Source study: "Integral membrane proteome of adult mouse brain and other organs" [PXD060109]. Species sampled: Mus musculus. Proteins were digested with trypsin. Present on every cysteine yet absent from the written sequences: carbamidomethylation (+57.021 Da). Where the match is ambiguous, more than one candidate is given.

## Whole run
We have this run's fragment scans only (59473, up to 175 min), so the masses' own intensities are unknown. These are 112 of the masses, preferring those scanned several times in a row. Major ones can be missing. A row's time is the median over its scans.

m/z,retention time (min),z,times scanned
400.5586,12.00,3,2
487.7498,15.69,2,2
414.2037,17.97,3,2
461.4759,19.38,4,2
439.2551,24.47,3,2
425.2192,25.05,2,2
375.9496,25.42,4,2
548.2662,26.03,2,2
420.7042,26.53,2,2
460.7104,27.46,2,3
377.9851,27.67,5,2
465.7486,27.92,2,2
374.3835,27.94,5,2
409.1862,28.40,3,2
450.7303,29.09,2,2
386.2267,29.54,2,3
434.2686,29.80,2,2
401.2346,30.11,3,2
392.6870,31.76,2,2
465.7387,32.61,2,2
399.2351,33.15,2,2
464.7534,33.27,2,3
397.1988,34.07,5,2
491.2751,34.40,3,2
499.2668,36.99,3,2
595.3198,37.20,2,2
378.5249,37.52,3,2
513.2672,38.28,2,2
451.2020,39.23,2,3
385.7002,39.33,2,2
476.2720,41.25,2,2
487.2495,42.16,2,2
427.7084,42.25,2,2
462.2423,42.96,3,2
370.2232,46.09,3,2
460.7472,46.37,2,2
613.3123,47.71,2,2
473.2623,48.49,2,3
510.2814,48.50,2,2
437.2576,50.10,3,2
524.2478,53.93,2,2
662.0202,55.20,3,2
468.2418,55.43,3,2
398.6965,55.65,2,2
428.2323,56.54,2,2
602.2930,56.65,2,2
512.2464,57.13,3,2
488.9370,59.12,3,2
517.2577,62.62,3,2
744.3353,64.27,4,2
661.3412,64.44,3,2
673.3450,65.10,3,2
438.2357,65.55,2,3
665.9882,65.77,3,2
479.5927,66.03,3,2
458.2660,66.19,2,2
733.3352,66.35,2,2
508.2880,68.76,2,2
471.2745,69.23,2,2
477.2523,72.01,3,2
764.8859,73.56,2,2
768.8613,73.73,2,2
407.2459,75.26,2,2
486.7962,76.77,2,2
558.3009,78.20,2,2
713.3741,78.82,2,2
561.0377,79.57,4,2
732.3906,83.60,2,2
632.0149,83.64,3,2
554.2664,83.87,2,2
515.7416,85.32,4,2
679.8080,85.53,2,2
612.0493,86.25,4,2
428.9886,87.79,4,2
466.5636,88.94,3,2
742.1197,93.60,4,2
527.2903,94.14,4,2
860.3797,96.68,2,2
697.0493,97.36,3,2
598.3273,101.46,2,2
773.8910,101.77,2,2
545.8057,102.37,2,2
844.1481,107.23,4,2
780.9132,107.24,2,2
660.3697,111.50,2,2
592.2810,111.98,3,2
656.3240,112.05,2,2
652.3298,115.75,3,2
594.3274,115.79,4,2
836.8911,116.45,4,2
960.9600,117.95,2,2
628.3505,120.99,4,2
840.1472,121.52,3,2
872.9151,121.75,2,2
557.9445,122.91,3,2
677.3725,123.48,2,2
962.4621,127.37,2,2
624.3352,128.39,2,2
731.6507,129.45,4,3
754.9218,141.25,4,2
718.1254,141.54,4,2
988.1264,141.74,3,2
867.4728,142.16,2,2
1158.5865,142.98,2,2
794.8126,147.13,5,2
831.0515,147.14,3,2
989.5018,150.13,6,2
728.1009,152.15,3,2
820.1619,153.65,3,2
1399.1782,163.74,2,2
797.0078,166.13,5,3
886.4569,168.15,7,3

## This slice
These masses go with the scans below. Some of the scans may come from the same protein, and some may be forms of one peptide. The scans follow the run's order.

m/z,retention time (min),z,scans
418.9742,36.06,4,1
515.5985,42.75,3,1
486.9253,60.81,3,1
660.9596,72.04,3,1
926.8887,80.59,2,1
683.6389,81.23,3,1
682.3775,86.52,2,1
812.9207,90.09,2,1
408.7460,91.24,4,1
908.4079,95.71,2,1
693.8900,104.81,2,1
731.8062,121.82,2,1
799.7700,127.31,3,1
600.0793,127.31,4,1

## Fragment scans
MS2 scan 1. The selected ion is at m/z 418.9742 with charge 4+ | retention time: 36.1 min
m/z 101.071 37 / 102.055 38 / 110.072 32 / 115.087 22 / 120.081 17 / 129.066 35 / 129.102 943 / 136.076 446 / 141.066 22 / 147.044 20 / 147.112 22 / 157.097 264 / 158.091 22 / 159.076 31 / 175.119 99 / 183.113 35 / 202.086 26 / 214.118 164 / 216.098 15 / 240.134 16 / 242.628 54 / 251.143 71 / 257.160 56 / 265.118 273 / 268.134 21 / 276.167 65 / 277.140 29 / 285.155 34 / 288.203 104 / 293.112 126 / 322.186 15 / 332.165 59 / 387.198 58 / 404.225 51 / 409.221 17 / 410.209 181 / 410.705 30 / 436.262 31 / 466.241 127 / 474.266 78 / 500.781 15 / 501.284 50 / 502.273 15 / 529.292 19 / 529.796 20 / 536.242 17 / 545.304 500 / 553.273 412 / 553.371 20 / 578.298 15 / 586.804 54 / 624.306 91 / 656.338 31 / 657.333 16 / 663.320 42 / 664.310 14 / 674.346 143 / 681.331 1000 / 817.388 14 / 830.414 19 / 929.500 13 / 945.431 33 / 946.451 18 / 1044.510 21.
Peptide call: KVQYRPVEGDPQTR
Confidence: 0.98
Other contenders: none in contention
Protein: Single Ig IL-1-related receptor (Sigirr, Q9JLZ8)
Ion assignments: Imm-Y (136.076); y1 (175.119); y4++ (251.143); y2 (276.167); y3-NH3 (387.198); y4-NH3++ (242.628); b10++ (586.804); y3 (404.225); y4 (501.284); Imm-E (102.055); Imm-Q (101.071); b7++ (436.262); y1-NH3 (158.091); b9++ M+1 (529.796); b9++ (529.292); b4-NH3 (502.273); b8++ (500.781); b10-NH3++ (578.298)
Likely also present: GVGASGSFR, charge 2, m/z 419.21; its peaks: b2 (157.097); b3 (214.118); b4 (285.155); y2 (322.186); y3 (409.221); y4 (466.241); y5 (553.273); y6 (624.306); y7 (681.331)

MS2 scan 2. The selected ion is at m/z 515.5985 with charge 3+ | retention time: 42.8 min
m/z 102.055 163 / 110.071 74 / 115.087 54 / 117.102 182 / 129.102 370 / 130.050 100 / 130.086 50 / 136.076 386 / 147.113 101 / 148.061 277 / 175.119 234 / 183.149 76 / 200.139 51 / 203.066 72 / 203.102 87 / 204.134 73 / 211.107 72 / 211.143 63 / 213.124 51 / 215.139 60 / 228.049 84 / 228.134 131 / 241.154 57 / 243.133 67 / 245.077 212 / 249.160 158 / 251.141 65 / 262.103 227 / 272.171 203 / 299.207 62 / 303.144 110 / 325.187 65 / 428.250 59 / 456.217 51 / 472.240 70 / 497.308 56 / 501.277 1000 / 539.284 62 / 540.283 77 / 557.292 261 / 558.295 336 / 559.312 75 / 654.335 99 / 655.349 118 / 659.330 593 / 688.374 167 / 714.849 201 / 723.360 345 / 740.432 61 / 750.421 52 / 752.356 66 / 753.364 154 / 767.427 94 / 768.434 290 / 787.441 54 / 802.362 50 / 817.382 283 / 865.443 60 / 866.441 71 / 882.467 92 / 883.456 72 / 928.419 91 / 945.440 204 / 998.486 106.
Compared with scan 1, the neutral mass is about 128.09 Da lighter. Recurring here: that scan's y1, y4 and y4++.
Peptide call: VQYRPVEGDPQTR
Confidence: 0.99
Other contenders: none in contention
Protein: Single Ig IL-1-related receptor (Sigirr, Q9JLZ8)
Ion assignments: y4 (501.277); y11++ (659.330); Imm-Y (136.076); y12++ (723.360); y1 (175.119); y12-NH3++ (714.849); Imm-E (102.055); b2 (228.134); y9 (998.486); b2-NH3 (211.107); y4++ (251.141); a2 (200.139); y7 (802.362)
Likely also present: KAVEEPLNE, charge 2, m/z 514.77; its peaks: y1 (148.061); y2 (262.103); b3 (299.207); b4 (428.250); y4 (472.240); b5 (557.292); b7 (767.427)

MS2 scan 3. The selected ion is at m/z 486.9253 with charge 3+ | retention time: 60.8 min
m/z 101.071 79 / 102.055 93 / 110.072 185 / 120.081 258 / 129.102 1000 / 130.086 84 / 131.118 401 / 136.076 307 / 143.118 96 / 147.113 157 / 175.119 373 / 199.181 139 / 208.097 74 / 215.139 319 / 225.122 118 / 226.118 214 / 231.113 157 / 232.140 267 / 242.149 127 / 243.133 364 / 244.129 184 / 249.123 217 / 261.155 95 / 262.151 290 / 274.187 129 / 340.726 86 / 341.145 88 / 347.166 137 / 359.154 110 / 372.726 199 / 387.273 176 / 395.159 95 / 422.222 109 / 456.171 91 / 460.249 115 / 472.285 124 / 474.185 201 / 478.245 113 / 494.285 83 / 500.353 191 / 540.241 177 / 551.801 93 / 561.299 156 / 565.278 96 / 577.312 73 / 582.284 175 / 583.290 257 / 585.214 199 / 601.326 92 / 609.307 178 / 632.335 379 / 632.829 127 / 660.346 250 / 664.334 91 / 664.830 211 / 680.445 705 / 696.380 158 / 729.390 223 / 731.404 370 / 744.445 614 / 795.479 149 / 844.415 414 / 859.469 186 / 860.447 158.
Peptide call: LQDDKDPM[Oxidation]LIVR
Confidence: 0.99
Other contenders: none in contention
Protein: Single Ig IL-1-related receptor (Sigirr, Q9JLZ8)
Ion assignments: y6-CH4SO (680.445); y6 (744.445); y1 (175.119); y11-NH3++ (664.830); internal DDKD (474.185); y6++ (372.726); y4 (500.353); y7 (859.469); y10++ (609.307); y3 (387.273); b5-H2O (582.284); y2 (274.187); b2 (242.149); b2-NH3 (225.122); internal DDK (359.154); y9++ (551.801); y11-H2O++ (664.334); y6-CH4SO++ (340.726); y8++ (494.285); Imm-Q (101.071); y10-CH4SO++ (577.312)

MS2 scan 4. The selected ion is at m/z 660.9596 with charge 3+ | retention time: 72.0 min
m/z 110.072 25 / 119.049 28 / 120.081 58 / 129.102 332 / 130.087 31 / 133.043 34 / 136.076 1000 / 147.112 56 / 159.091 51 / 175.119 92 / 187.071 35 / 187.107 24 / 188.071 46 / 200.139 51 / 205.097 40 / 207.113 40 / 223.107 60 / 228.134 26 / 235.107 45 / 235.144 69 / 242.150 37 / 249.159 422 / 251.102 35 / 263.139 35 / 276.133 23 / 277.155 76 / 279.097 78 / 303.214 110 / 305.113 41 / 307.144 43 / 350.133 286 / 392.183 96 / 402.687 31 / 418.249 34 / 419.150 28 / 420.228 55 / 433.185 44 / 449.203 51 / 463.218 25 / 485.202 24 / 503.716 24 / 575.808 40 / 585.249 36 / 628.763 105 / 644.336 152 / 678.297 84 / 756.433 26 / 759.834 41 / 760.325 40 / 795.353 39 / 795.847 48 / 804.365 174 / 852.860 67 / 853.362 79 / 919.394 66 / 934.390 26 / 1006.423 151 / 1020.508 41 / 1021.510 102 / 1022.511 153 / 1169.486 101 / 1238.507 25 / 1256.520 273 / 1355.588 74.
Peptide call: LYDAYVSYSDCPEDRK
Confidence: 0.99
Other contenders: none in contention
Protein: Single Ig IL-1-related receptor (Sigirr, Q9JLZ8)
Ion assignments: Imm-Y (136.076); a2 (249.159); y1-H2O (129.102); internal YDA (350.133); y10 (1256.520); y6 (804.365); y5 (644.336); y8 (1006.423); y2 (303.214); y10++ (628.763); y9 (1169.486); b3 (392.183); y11++ (678.297); y14++ M+1 (853.362); internal YD (279.097); b2 (277.155); y11 (1355.588); internal YV-CO (235.144); y14++ (852.860); y7 (919.394); internal SY-CO (223.107); y1 (147.112); internal DAYV (449.203); internal AY (235.107); y12++ (759.834); internal AY-CO (207.113); y13++ (795.353); y9++ (585.249); internal YV (263.139); internal SY (251.102); internal DA (187.071); Imm-C(cam) (133.043); y1-NH3 (130.087); y6++ (402.687); y15++ (934.390); b4 (463.218); y10-H2O (1238.507); internal VS (187.107); y8++ (503.716)

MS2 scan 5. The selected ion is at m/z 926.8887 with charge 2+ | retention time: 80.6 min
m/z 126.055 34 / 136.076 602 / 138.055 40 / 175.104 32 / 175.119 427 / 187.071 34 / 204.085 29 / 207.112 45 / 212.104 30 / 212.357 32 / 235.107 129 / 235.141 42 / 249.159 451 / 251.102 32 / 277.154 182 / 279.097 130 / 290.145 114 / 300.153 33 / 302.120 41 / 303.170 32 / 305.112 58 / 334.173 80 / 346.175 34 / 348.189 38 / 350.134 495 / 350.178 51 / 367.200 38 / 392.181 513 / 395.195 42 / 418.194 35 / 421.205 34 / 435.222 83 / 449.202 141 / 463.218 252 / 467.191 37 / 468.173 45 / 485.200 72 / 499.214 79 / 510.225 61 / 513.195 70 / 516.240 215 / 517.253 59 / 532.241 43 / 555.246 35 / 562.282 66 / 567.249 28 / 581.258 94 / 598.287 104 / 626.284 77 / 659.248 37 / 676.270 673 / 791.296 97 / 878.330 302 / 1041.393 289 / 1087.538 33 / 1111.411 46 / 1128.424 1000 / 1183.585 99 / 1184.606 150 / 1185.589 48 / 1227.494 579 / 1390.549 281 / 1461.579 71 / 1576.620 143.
Compared with scan 4, this peptide measures about 128.09 Da lighter. Recurring here: scan 4's b2, b3 and b4. Shifted by that mass: that scan's y2 to 175.119 (y1 here), y5 to 516.240 (y4 here), y6 to 676.270 (y5 here), y7 to 791.296 (y6 here), y8 to 878.330 (y7 here).
Peptide call: LYDAYVSYSDCPEDR
Confidence: 0.99
Other contenders: none in contention
Protein: Single Ig IL-1-related receptor (Sigirr, Q9JLZ8)
Ion assignments: y9 (1128.424); y5 (676.270); Imm-Y (136.076); y10 (1227.494); b3 (392.181); internal YDA (350.134); a2 (249.159); y1 (175.119); y7 (878.330); y8 (1041.393); y11 (1390.549); b4 (463.218); y4 (516.240); b2 (277.154); y13 (1576.620); internal DAYV (449.202); internal YD (279.097); internal AY (235.107); y2 (290.145); a5 (598.287); y6 (791.296); a4 (435.222); internal AYV (334.173); y4-NH3 (499.214); b5 (626.284); internal YDAY (513.195); internal AY-CO (207.112); y5-NH3 (659.248); internal AYVS (421.205); internal DA (187.071); internal SY (251.102)

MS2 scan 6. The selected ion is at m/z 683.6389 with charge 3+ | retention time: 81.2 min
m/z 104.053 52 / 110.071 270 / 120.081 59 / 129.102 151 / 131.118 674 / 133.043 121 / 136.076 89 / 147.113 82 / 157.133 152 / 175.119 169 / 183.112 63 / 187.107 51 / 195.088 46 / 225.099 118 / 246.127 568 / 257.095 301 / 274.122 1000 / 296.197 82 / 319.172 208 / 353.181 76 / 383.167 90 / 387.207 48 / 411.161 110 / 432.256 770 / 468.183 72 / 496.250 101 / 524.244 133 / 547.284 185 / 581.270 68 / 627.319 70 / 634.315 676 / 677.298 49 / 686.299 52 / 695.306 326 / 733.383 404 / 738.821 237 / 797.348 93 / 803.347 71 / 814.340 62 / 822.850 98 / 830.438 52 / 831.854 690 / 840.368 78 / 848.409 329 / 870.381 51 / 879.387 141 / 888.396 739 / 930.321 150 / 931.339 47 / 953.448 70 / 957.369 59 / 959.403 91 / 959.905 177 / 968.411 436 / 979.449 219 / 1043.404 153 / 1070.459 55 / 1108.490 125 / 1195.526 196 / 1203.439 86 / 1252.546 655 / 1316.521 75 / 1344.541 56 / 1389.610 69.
Peptide call: ICIGESHGSEMDVSDLGSR
Confidence: 0.99
Other contenders: none in contention
Protein: Single Ig IL-1-related receptor (Sigirr, Q9JLZ8)
Ion assignments: b2 (274.122); y4 (432.256); y17++ (888.396); y16++ (831.854); y6 (634.315); y12 (1252.546); a2 (246.127); y18++ (968.411); y7 (733.383); y8 (848.409); y13++ (695.306); Imm-H (110.071); y14++ (738.821); y9 (979.449); y3 (319.172); y11 (1195.526); y5 (547.284); y18-NH3++ (959.905); y1 (175.119); y17-H2O++ (879.387); y10 (1108.490); Imm-C(cam) (133.043); internal SH (225.099); internal GESH (411.161); y16-H2O++ (822.850); y18-H2O++ (959.403); b12 (1316.521); y15++ (803.347); y13 (1389.610); b10 (1070.459); y13-H2O++ (686.299); Imm-M (104.053); internal VS (187.107); b3 (387.207); internal HG (195.088)

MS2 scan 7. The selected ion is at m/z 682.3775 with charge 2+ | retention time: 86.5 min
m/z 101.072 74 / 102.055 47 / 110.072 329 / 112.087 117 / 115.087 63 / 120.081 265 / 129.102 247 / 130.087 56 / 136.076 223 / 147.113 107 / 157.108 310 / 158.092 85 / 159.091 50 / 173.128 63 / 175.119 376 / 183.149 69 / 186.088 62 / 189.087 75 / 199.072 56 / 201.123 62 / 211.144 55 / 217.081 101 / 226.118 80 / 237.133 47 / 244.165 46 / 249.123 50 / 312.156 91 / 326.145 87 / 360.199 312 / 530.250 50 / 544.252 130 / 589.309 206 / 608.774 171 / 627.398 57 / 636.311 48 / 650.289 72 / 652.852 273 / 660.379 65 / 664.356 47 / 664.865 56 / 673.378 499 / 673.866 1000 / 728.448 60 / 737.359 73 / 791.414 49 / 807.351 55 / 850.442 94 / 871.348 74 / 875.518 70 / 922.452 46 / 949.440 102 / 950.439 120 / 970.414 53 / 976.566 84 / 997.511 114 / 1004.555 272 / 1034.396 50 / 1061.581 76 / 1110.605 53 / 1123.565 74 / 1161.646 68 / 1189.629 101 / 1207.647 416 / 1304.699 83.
Peptide call: RPIFITFEGQR
Confidence: 0.99
Other contenders: none in contention
Protein: Single Ig IL-1-related receptor (Sigirr, Q9JLZ8)
Ion assignments: p-NH3++ (673.866); p-H2O++ (673.378); y10 (1207.647); y1 (175.119); y3 (360.199); y1-H2O (157.108); b8 (1004.555); Imm-F (120.081); Imm-R-NH3 (112.087); y8 (997.511); b10 (1189.629); y7 (850.442); y1-NH3 (158.092); a8 (976.566); b9 (1061.581); Imm-Q (101.072); y6 (737.359); b7 (875.518); internal PI-CO (183.149); a10 (1161.646); internal GQ (186.088); b6 (728.448); b5 (627.398); internal PI (211.144); y9 (1110.605); internal TF (249.123); y5 (636.311); b2-NH3 (237.133); Imm-E (102.055)

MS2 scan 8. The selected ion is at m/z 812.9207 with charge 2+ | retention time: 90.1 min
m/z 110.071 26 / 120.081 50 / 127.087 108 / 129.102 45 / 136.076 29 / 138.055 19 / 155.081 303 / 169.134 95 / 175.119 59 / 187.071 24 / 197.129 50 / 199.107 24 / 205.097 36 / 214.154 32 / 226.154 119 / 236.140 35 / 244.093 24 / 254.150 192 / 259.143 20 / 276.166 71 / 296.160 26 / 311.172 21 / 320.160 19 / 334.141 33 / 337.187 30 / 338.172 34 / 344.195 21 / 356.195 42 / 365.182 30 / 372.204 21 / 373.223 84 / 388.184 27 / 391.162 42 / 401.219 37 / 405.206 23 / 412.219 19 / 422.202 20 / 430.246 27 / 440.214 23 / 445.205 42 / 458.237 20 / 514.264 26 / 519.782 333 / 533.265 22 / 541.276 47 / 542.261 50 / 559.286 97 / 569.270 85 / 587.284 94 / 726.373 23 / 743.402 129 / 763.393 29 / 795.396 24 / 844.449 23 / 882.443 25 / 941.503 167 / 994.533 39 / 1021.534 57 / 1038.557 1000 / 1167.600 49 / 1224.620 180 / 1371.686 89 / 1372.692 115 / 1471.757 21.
Peptide call: GPVFGEPPTPLQETR
Confidence: 0.99
Other contenders: none in contention
Protein: Single Ig IL-1-related receptor (Sigirr, Q9JLZ8)
Ion assignments: y9 (1038.557); y9++ (519.782); b2 (155.081); b3 (254.150); y11 (1224.620); y8 (941.503); y6 (743.402); a3 (226.154); y12 M+1 (1372.692); a2 (127.087); a6 (559.286); internal PV-CO (169.134); b6 (587.284); y12 (1371.686); b6-H2O (569.270); a4 (373.223); y2 (276.166); y1 (175.119); y9-NH3 (1021.534); internal PV (197.129); Imm-F (120.081); y10 (1167.600); b4 (401.219); internal FG (205.097); b3-H2O (236.140); internal FGE (334.141); a5 (430.246); y3-NH3 (388.184); internal PPT (296.160); b9 (882.443); internal PT (199.107); internal GE (187.071); y3 (405.206); y7 (844.449); y6-NH3 (726.373); y4 (533.265); internal PVF (344.195); y2-NH3 (259.143); b5 (458.237)

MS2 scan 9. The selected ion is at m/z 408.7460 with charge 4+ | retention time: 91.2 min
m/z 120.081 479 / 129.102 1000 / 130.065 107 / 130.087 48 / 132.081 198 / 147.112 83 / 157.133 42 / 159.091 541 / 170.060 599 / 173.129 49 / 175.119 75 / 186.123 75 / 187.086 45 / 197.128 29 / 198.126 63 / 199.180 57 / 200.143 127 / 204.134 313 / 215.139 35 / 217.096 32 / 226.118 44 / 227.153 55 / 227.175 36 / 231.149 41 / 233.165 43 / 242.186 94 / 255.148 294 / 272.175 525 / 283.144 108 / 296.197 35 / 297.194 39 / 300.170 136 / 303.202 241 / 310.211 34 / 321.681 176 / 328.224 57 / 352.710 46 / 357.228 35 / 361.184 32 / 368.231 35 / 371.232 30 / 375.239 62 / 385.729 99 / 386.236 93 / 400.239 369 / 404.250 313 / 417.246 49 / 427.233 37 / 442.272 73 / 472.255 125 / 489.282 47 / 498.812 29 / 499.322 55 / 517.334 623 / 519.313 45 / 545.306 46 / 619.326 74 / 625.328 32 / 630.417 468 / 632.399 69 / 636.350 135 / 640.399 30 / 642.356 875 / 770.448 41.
Peptide call: KFVNFILKPQLER
Confidence: 0.99
Other contenders: none in contention
Protein: Single Ig IL-1-related receptor (Sigirr, Q9JLZ8)
Ion assignments: y5 (642.356); Imm-F (120.081); y5++ (321.681); b5 (636.350); b4-NH3 (472.255); y6++ (385.729); y1 (175.119); b5-NH3 (619.326); y7++ (442.272); b3 (375.239); y3 (417.246); b4 (489.282); y4 (545.306); y6 (770.448); b3-H2O (357.228); internal FVN (361.184); y5-NH3 (625.328); y8++ (498.812)
Likely also present: WLITVGK, charge 2, m/z 408.75; its peaks: y1 (147.112); y2 (204.134); b2 (300.170); y3 (303.202); y4 (404.250); y5 (517.334); y6 (630.417)

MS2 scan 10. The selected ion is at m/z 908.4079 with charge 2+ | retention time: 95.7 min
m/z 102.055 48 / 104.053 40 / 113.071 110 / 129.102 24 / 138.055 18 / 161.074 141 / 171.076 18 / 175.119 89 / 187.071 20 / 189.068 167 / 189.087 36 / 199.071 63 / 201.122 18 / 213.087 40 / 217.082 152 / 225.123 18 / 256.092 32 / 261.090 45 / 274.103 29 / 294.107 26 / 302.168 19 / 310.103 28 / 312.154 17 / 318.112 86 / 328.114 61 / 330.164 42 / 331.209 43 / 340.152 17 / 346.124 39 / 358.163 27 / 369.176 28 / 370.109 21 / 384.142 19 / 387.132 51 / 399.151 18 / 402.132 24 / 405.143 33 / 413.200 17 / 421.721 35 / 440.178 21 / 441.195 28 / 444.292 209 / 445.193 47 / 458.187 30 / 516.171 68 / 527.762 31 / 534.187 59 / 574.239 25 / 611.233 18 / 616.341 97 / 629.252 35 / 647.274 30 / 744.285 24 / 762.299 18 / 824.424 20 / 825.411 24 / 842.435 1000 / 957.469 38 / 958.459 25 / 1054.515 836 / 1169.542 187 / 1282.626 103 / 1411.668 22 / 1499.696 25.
Peptide call: GMESELDPDPEGDLGVR
Confidence: 0.99
Other contenders: none in contention
Protein: Single Ig IL-1-related receptor (Sigirr, Q9JLZ8)
Ion assignments: y8 (842.435); y10 (1054.515); y4 (444.292); y11 (1169.542); b2 (189.068); internal ES (217.082); a2 (161.074); y12 (1282.626); y6 (616.341); y1 (175.119); b3 (318.112); b5-H2O (516.171); internal ES-H2O (199.071); internal DPD (328.114); b5 (534.187); b4-H2O (387.132); Imm-E (102.055); internal SELD (445.193); internal ME (261.090); y3 (331.209); internal SEL (330.164); Imm-M (104.053); internal DP (213.087); internal ESE (346.124); y9 (957.469); internal ES-CO (189.087); y8++ (421.721); b4 (405.143); y10++ (527.762); b6 (647.274); internal LDPD (441.195); internal ELD (358.163); b7-H2O (744.285); y8-NH3 (825.411); y13 (1411.668); internal EG (187.071); y8-H2O (824.424); internal PDPEGD (611.233); b7 (762.299); internal DPEG (399.151); internal SEL-H2O (312.154); internal ELD-H2O (340.152)

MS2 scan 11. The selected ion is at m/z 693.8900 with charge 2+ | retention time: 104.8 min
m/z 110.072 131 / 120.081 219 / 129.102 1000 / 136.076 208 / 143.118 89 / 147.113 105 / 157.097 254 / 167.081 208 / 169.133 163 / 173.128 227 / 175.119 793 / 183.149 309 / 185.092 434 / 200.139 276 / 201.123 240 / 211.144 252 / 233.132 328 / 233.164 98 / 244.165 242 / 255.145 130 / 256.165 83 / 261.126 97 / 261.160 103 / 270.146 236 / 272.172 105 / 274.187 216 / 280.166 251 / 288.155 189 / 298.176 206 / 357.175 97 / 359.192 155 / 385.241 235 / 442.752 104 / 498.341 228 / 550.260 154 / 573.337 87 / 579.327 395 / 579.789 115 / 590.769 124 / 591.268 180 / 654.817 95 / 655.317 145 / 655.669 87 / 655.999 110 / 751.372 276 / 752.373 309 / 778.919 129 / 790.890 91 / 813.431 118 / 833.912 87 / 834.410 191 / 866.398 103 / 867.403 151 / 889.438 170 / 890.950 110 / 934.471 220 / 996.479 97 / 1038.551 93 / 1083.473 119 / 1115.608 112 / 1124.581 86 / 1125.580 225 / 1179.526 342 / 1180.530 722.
Peptide call: LFLEDRDLLPR
Confidence: 0.99
Other contenders: none in contention
Protein: Single Ig IL-1-related receptor (Sigirr, Q9JLZ8)
Ion assignments: y1 (175.119); y6++ (385.241); y4 (498.341); Imm-F (120.081); b7 (889.438); y2-NH3 (255.145); b9 (1115.608); y2 (272.172); y7++ (442.752); b2 (261.160); a2 (233.164)

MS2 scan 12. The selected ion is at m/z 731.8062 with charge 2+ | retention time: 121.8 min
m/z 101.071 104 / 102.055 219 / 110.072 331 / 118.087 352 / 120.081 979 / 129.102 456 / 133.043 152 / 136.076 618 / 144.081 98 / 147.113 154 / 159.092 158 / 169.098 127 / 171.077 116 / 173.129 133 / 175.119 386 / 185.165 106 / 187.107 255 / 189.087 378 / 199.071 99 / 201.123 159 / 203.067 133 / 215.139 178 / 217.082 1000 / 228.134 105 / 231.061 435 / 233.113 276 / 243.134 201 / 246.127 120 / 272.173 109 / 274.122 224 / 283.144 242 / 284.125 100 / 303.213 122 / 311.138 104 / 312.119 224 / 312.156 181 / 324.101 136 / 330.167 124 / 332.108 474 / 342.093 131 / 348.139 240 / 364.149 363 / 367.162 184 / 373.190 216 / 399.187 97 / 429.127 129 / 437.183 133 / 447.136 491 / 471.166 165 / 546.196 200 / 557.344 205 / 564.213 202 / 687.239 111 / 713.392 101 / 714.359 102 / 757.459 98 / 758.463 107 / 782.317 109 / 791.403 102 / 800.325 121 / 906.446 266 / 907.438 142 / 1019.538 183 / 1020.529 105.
Peptide call: TDFYCLVSEDDV
Confidence: 0.99
Other contenders: none in contention
Protein: Single Ig IL-1-related receptor (Sigirr, Q9JLZ8)
Ion assignments: b2 (217.082); Imm-F (120.081); Imm-Y (136.076); internal SEDD (447.136); internal SED (332.108); a2 (189.087); b3 (364.149); y1 (118.087); y2 (233.113); y3 (348.139); Imm-E (102.055); internal CLV (373.190); y5 (564.213); internal FYC (471.166); Imm-C(cam) (133.043); internal YCL (437.183); b6 (800.325); b5 (687.239); b6-H2O (782.317); b2-H2O (199.071)

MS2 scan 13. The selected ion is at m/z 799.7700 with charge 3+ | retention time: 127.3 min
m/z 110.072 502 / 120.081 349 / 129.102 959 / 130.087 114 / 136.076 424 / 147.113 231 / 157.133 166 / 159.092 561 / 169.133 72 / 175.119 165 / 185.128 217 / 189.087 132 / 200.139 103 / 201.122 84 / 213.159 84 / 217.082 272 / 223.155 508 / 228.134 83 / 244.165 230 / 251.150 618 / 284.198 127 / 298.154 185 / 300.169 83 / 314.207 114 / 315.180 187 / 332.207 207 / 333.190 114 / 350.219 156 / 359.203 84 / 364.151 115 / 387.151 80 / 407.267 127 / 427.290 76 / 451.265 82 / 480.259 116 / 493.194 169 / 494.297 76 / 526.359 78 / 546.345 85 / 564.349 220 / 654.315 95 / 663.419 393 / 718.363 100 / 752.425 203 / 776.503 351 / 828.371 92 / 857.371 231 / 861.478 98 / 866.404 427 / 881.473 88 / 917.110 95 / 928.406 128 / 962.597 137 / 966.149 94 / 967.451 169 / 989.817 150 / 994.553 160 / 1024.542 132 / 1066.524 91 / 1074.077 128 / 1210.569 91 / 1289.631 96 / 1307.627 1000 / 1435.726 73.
Peptide call: HLVTLVLWKPGSVTPSSDFWK
Confidence: 0.99
Other contenders: none in contention
Protein: Single Ig IL-1-related receptor (Sigirr, Q9JLZ8)
Ion assignments: y12 (1307.627); y1-H2O (129.102); b2 (251.150); Imm-W (159.092); a2 (223.155); Imm-H (110.072); y7 (866.404); b6 (663.419); b7 (776.503); Imm-F (120.081); y1 (147.113); b5 (564.349); b6++ (332.207); y2-H2O (315.180); y8 (967.451); b3 (350.219); y18++ (1024.542); y19++ (1074.077); y3 (480.259); y2 (333.190); y1-NH3 (130.087); internal LVT (314.207); y13++ (718.363); y12-H2O (1289.631); y12++ (654.315); y9 (1066.524); y11 (1210.569); b5-H2O (546.345); internal LV (213.159); internal VT (201.122); internal LW (300.169); b4 (451.265); internal PSSD (387.151); internal LVTL (427.290); y13 (1435.726)

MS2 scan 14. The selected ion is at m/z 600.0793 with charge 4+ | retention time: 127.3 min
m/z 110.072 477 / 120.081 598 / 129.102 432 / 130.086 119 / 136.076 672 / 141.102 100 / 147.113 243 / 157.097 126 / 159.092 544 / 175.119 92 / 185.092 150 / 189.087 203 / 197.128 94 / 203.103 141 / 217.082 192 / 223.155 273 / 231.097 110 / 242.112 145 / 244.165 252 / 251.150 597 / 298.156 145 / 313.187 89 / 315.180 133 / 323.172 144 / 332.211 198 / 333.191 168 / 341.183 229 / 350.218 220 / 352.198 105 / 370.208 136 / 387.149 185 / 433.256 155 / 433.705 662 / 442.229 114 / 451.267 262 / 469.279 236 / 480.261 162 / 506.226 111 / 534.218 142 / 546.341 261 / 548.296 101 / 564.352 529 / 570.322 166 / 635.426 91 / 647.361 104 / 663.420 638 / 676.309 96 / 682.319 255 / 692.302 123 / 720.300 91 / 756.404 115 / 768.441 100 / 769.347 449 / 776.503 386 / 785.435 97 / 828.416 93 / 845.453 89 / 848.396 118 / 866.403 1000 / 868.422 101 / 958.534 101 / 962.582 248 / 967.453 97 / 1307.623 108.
Same neutral mass as scan 13, at another charge and at about the same time. Recurring here: scan 13's b6++, b7, y1, y2, y3, y7, y8 and y12.
Peptide call: HLVTLVLWKPGSVTPSSDFWK
Confidence: 0.99
Other contenders: none in contention
Protein: Single Ig IL-1-related receptor (Sigirr, Q9JLZ8)
Ion assignments: y7 (866.403); y7++ (433.705); b6 (663.420); Imm-F (120.081); b2 (251.150); Imm-W (159.092); b5 (564.352); Imm-H (110.072); y6 (769.347); y1-H2O (129.102); b7 (776.503); a2 (223.155); b4 (451.267); b5-H2O (546.341); y5 (682.319); b8 (962.582); y1 (147.113); internal PGSV (341.183); b3 (350.218); b6++ (332.211); internal PSSD (387.149); y2 (333.191); y3 (480.261); b4-H2O (433.256); internal PS (185.092); internal PGS (242.112); internal PSSDF (534.218); internal KPGS (370.208); y2-H2O (315.180); internal PS-CO (157.097); y1-NH3 (130.086); y7-H2O (848.396); internal PGSVT (442.229); y12 (1307.623); y8 (967.453); internal PSSDFW (720.300); a6 (635.426)

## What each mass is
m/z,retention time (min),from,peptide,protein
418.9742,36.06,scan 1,KVQYRPVEGDPQTR,Sigirr
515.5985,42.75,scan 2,VQYRPVEGDPQTR,Sigirr
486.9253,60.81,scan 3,LQDDKDPM[Oxidation]LIVR,Sigirr
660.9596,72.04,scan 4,LYDAYVSYSDCPEDRK,Sigirr
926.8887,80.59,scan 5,LYDAYVSYSDCPEDR,Sigirr
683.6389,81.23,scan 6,ICIGESHGSEMDVSDLGSR,Sigirr
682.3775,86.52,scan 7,RPIFITFEGQR,Sigirr
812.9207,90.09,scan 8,GPVFGEPPTPLQETR,Sigirr
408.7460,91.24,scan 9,KFVNFILKPQLER,Sigirr
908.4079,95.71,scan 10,GMESELDPDPEGDLGVR,Sigirr
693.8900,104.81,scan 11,LFLEDRDLLPR,Sigirr
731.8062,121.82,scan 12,TDFYCLVSEDDV,Sigirr
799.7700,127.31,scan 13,HLVTLVLWKPGSVTPSSDFWK,Sigirr
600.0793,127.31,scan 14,HLVTLVLWKPGSVTPSSDFWK,Sigirr

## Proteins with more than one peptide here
- Scans 1, 2, 3, 4, 5, 6, 7, 8, 9, 10, 11, 12, 13 and 14: 13 peptides of Single Ig IL-1-related receptor (Sigirr, Q9JLZ8). These scans cover residues 163-190, 196-206, 254-264, 280-300, 309-334, 342-392 and 398-409 of its 409 residues.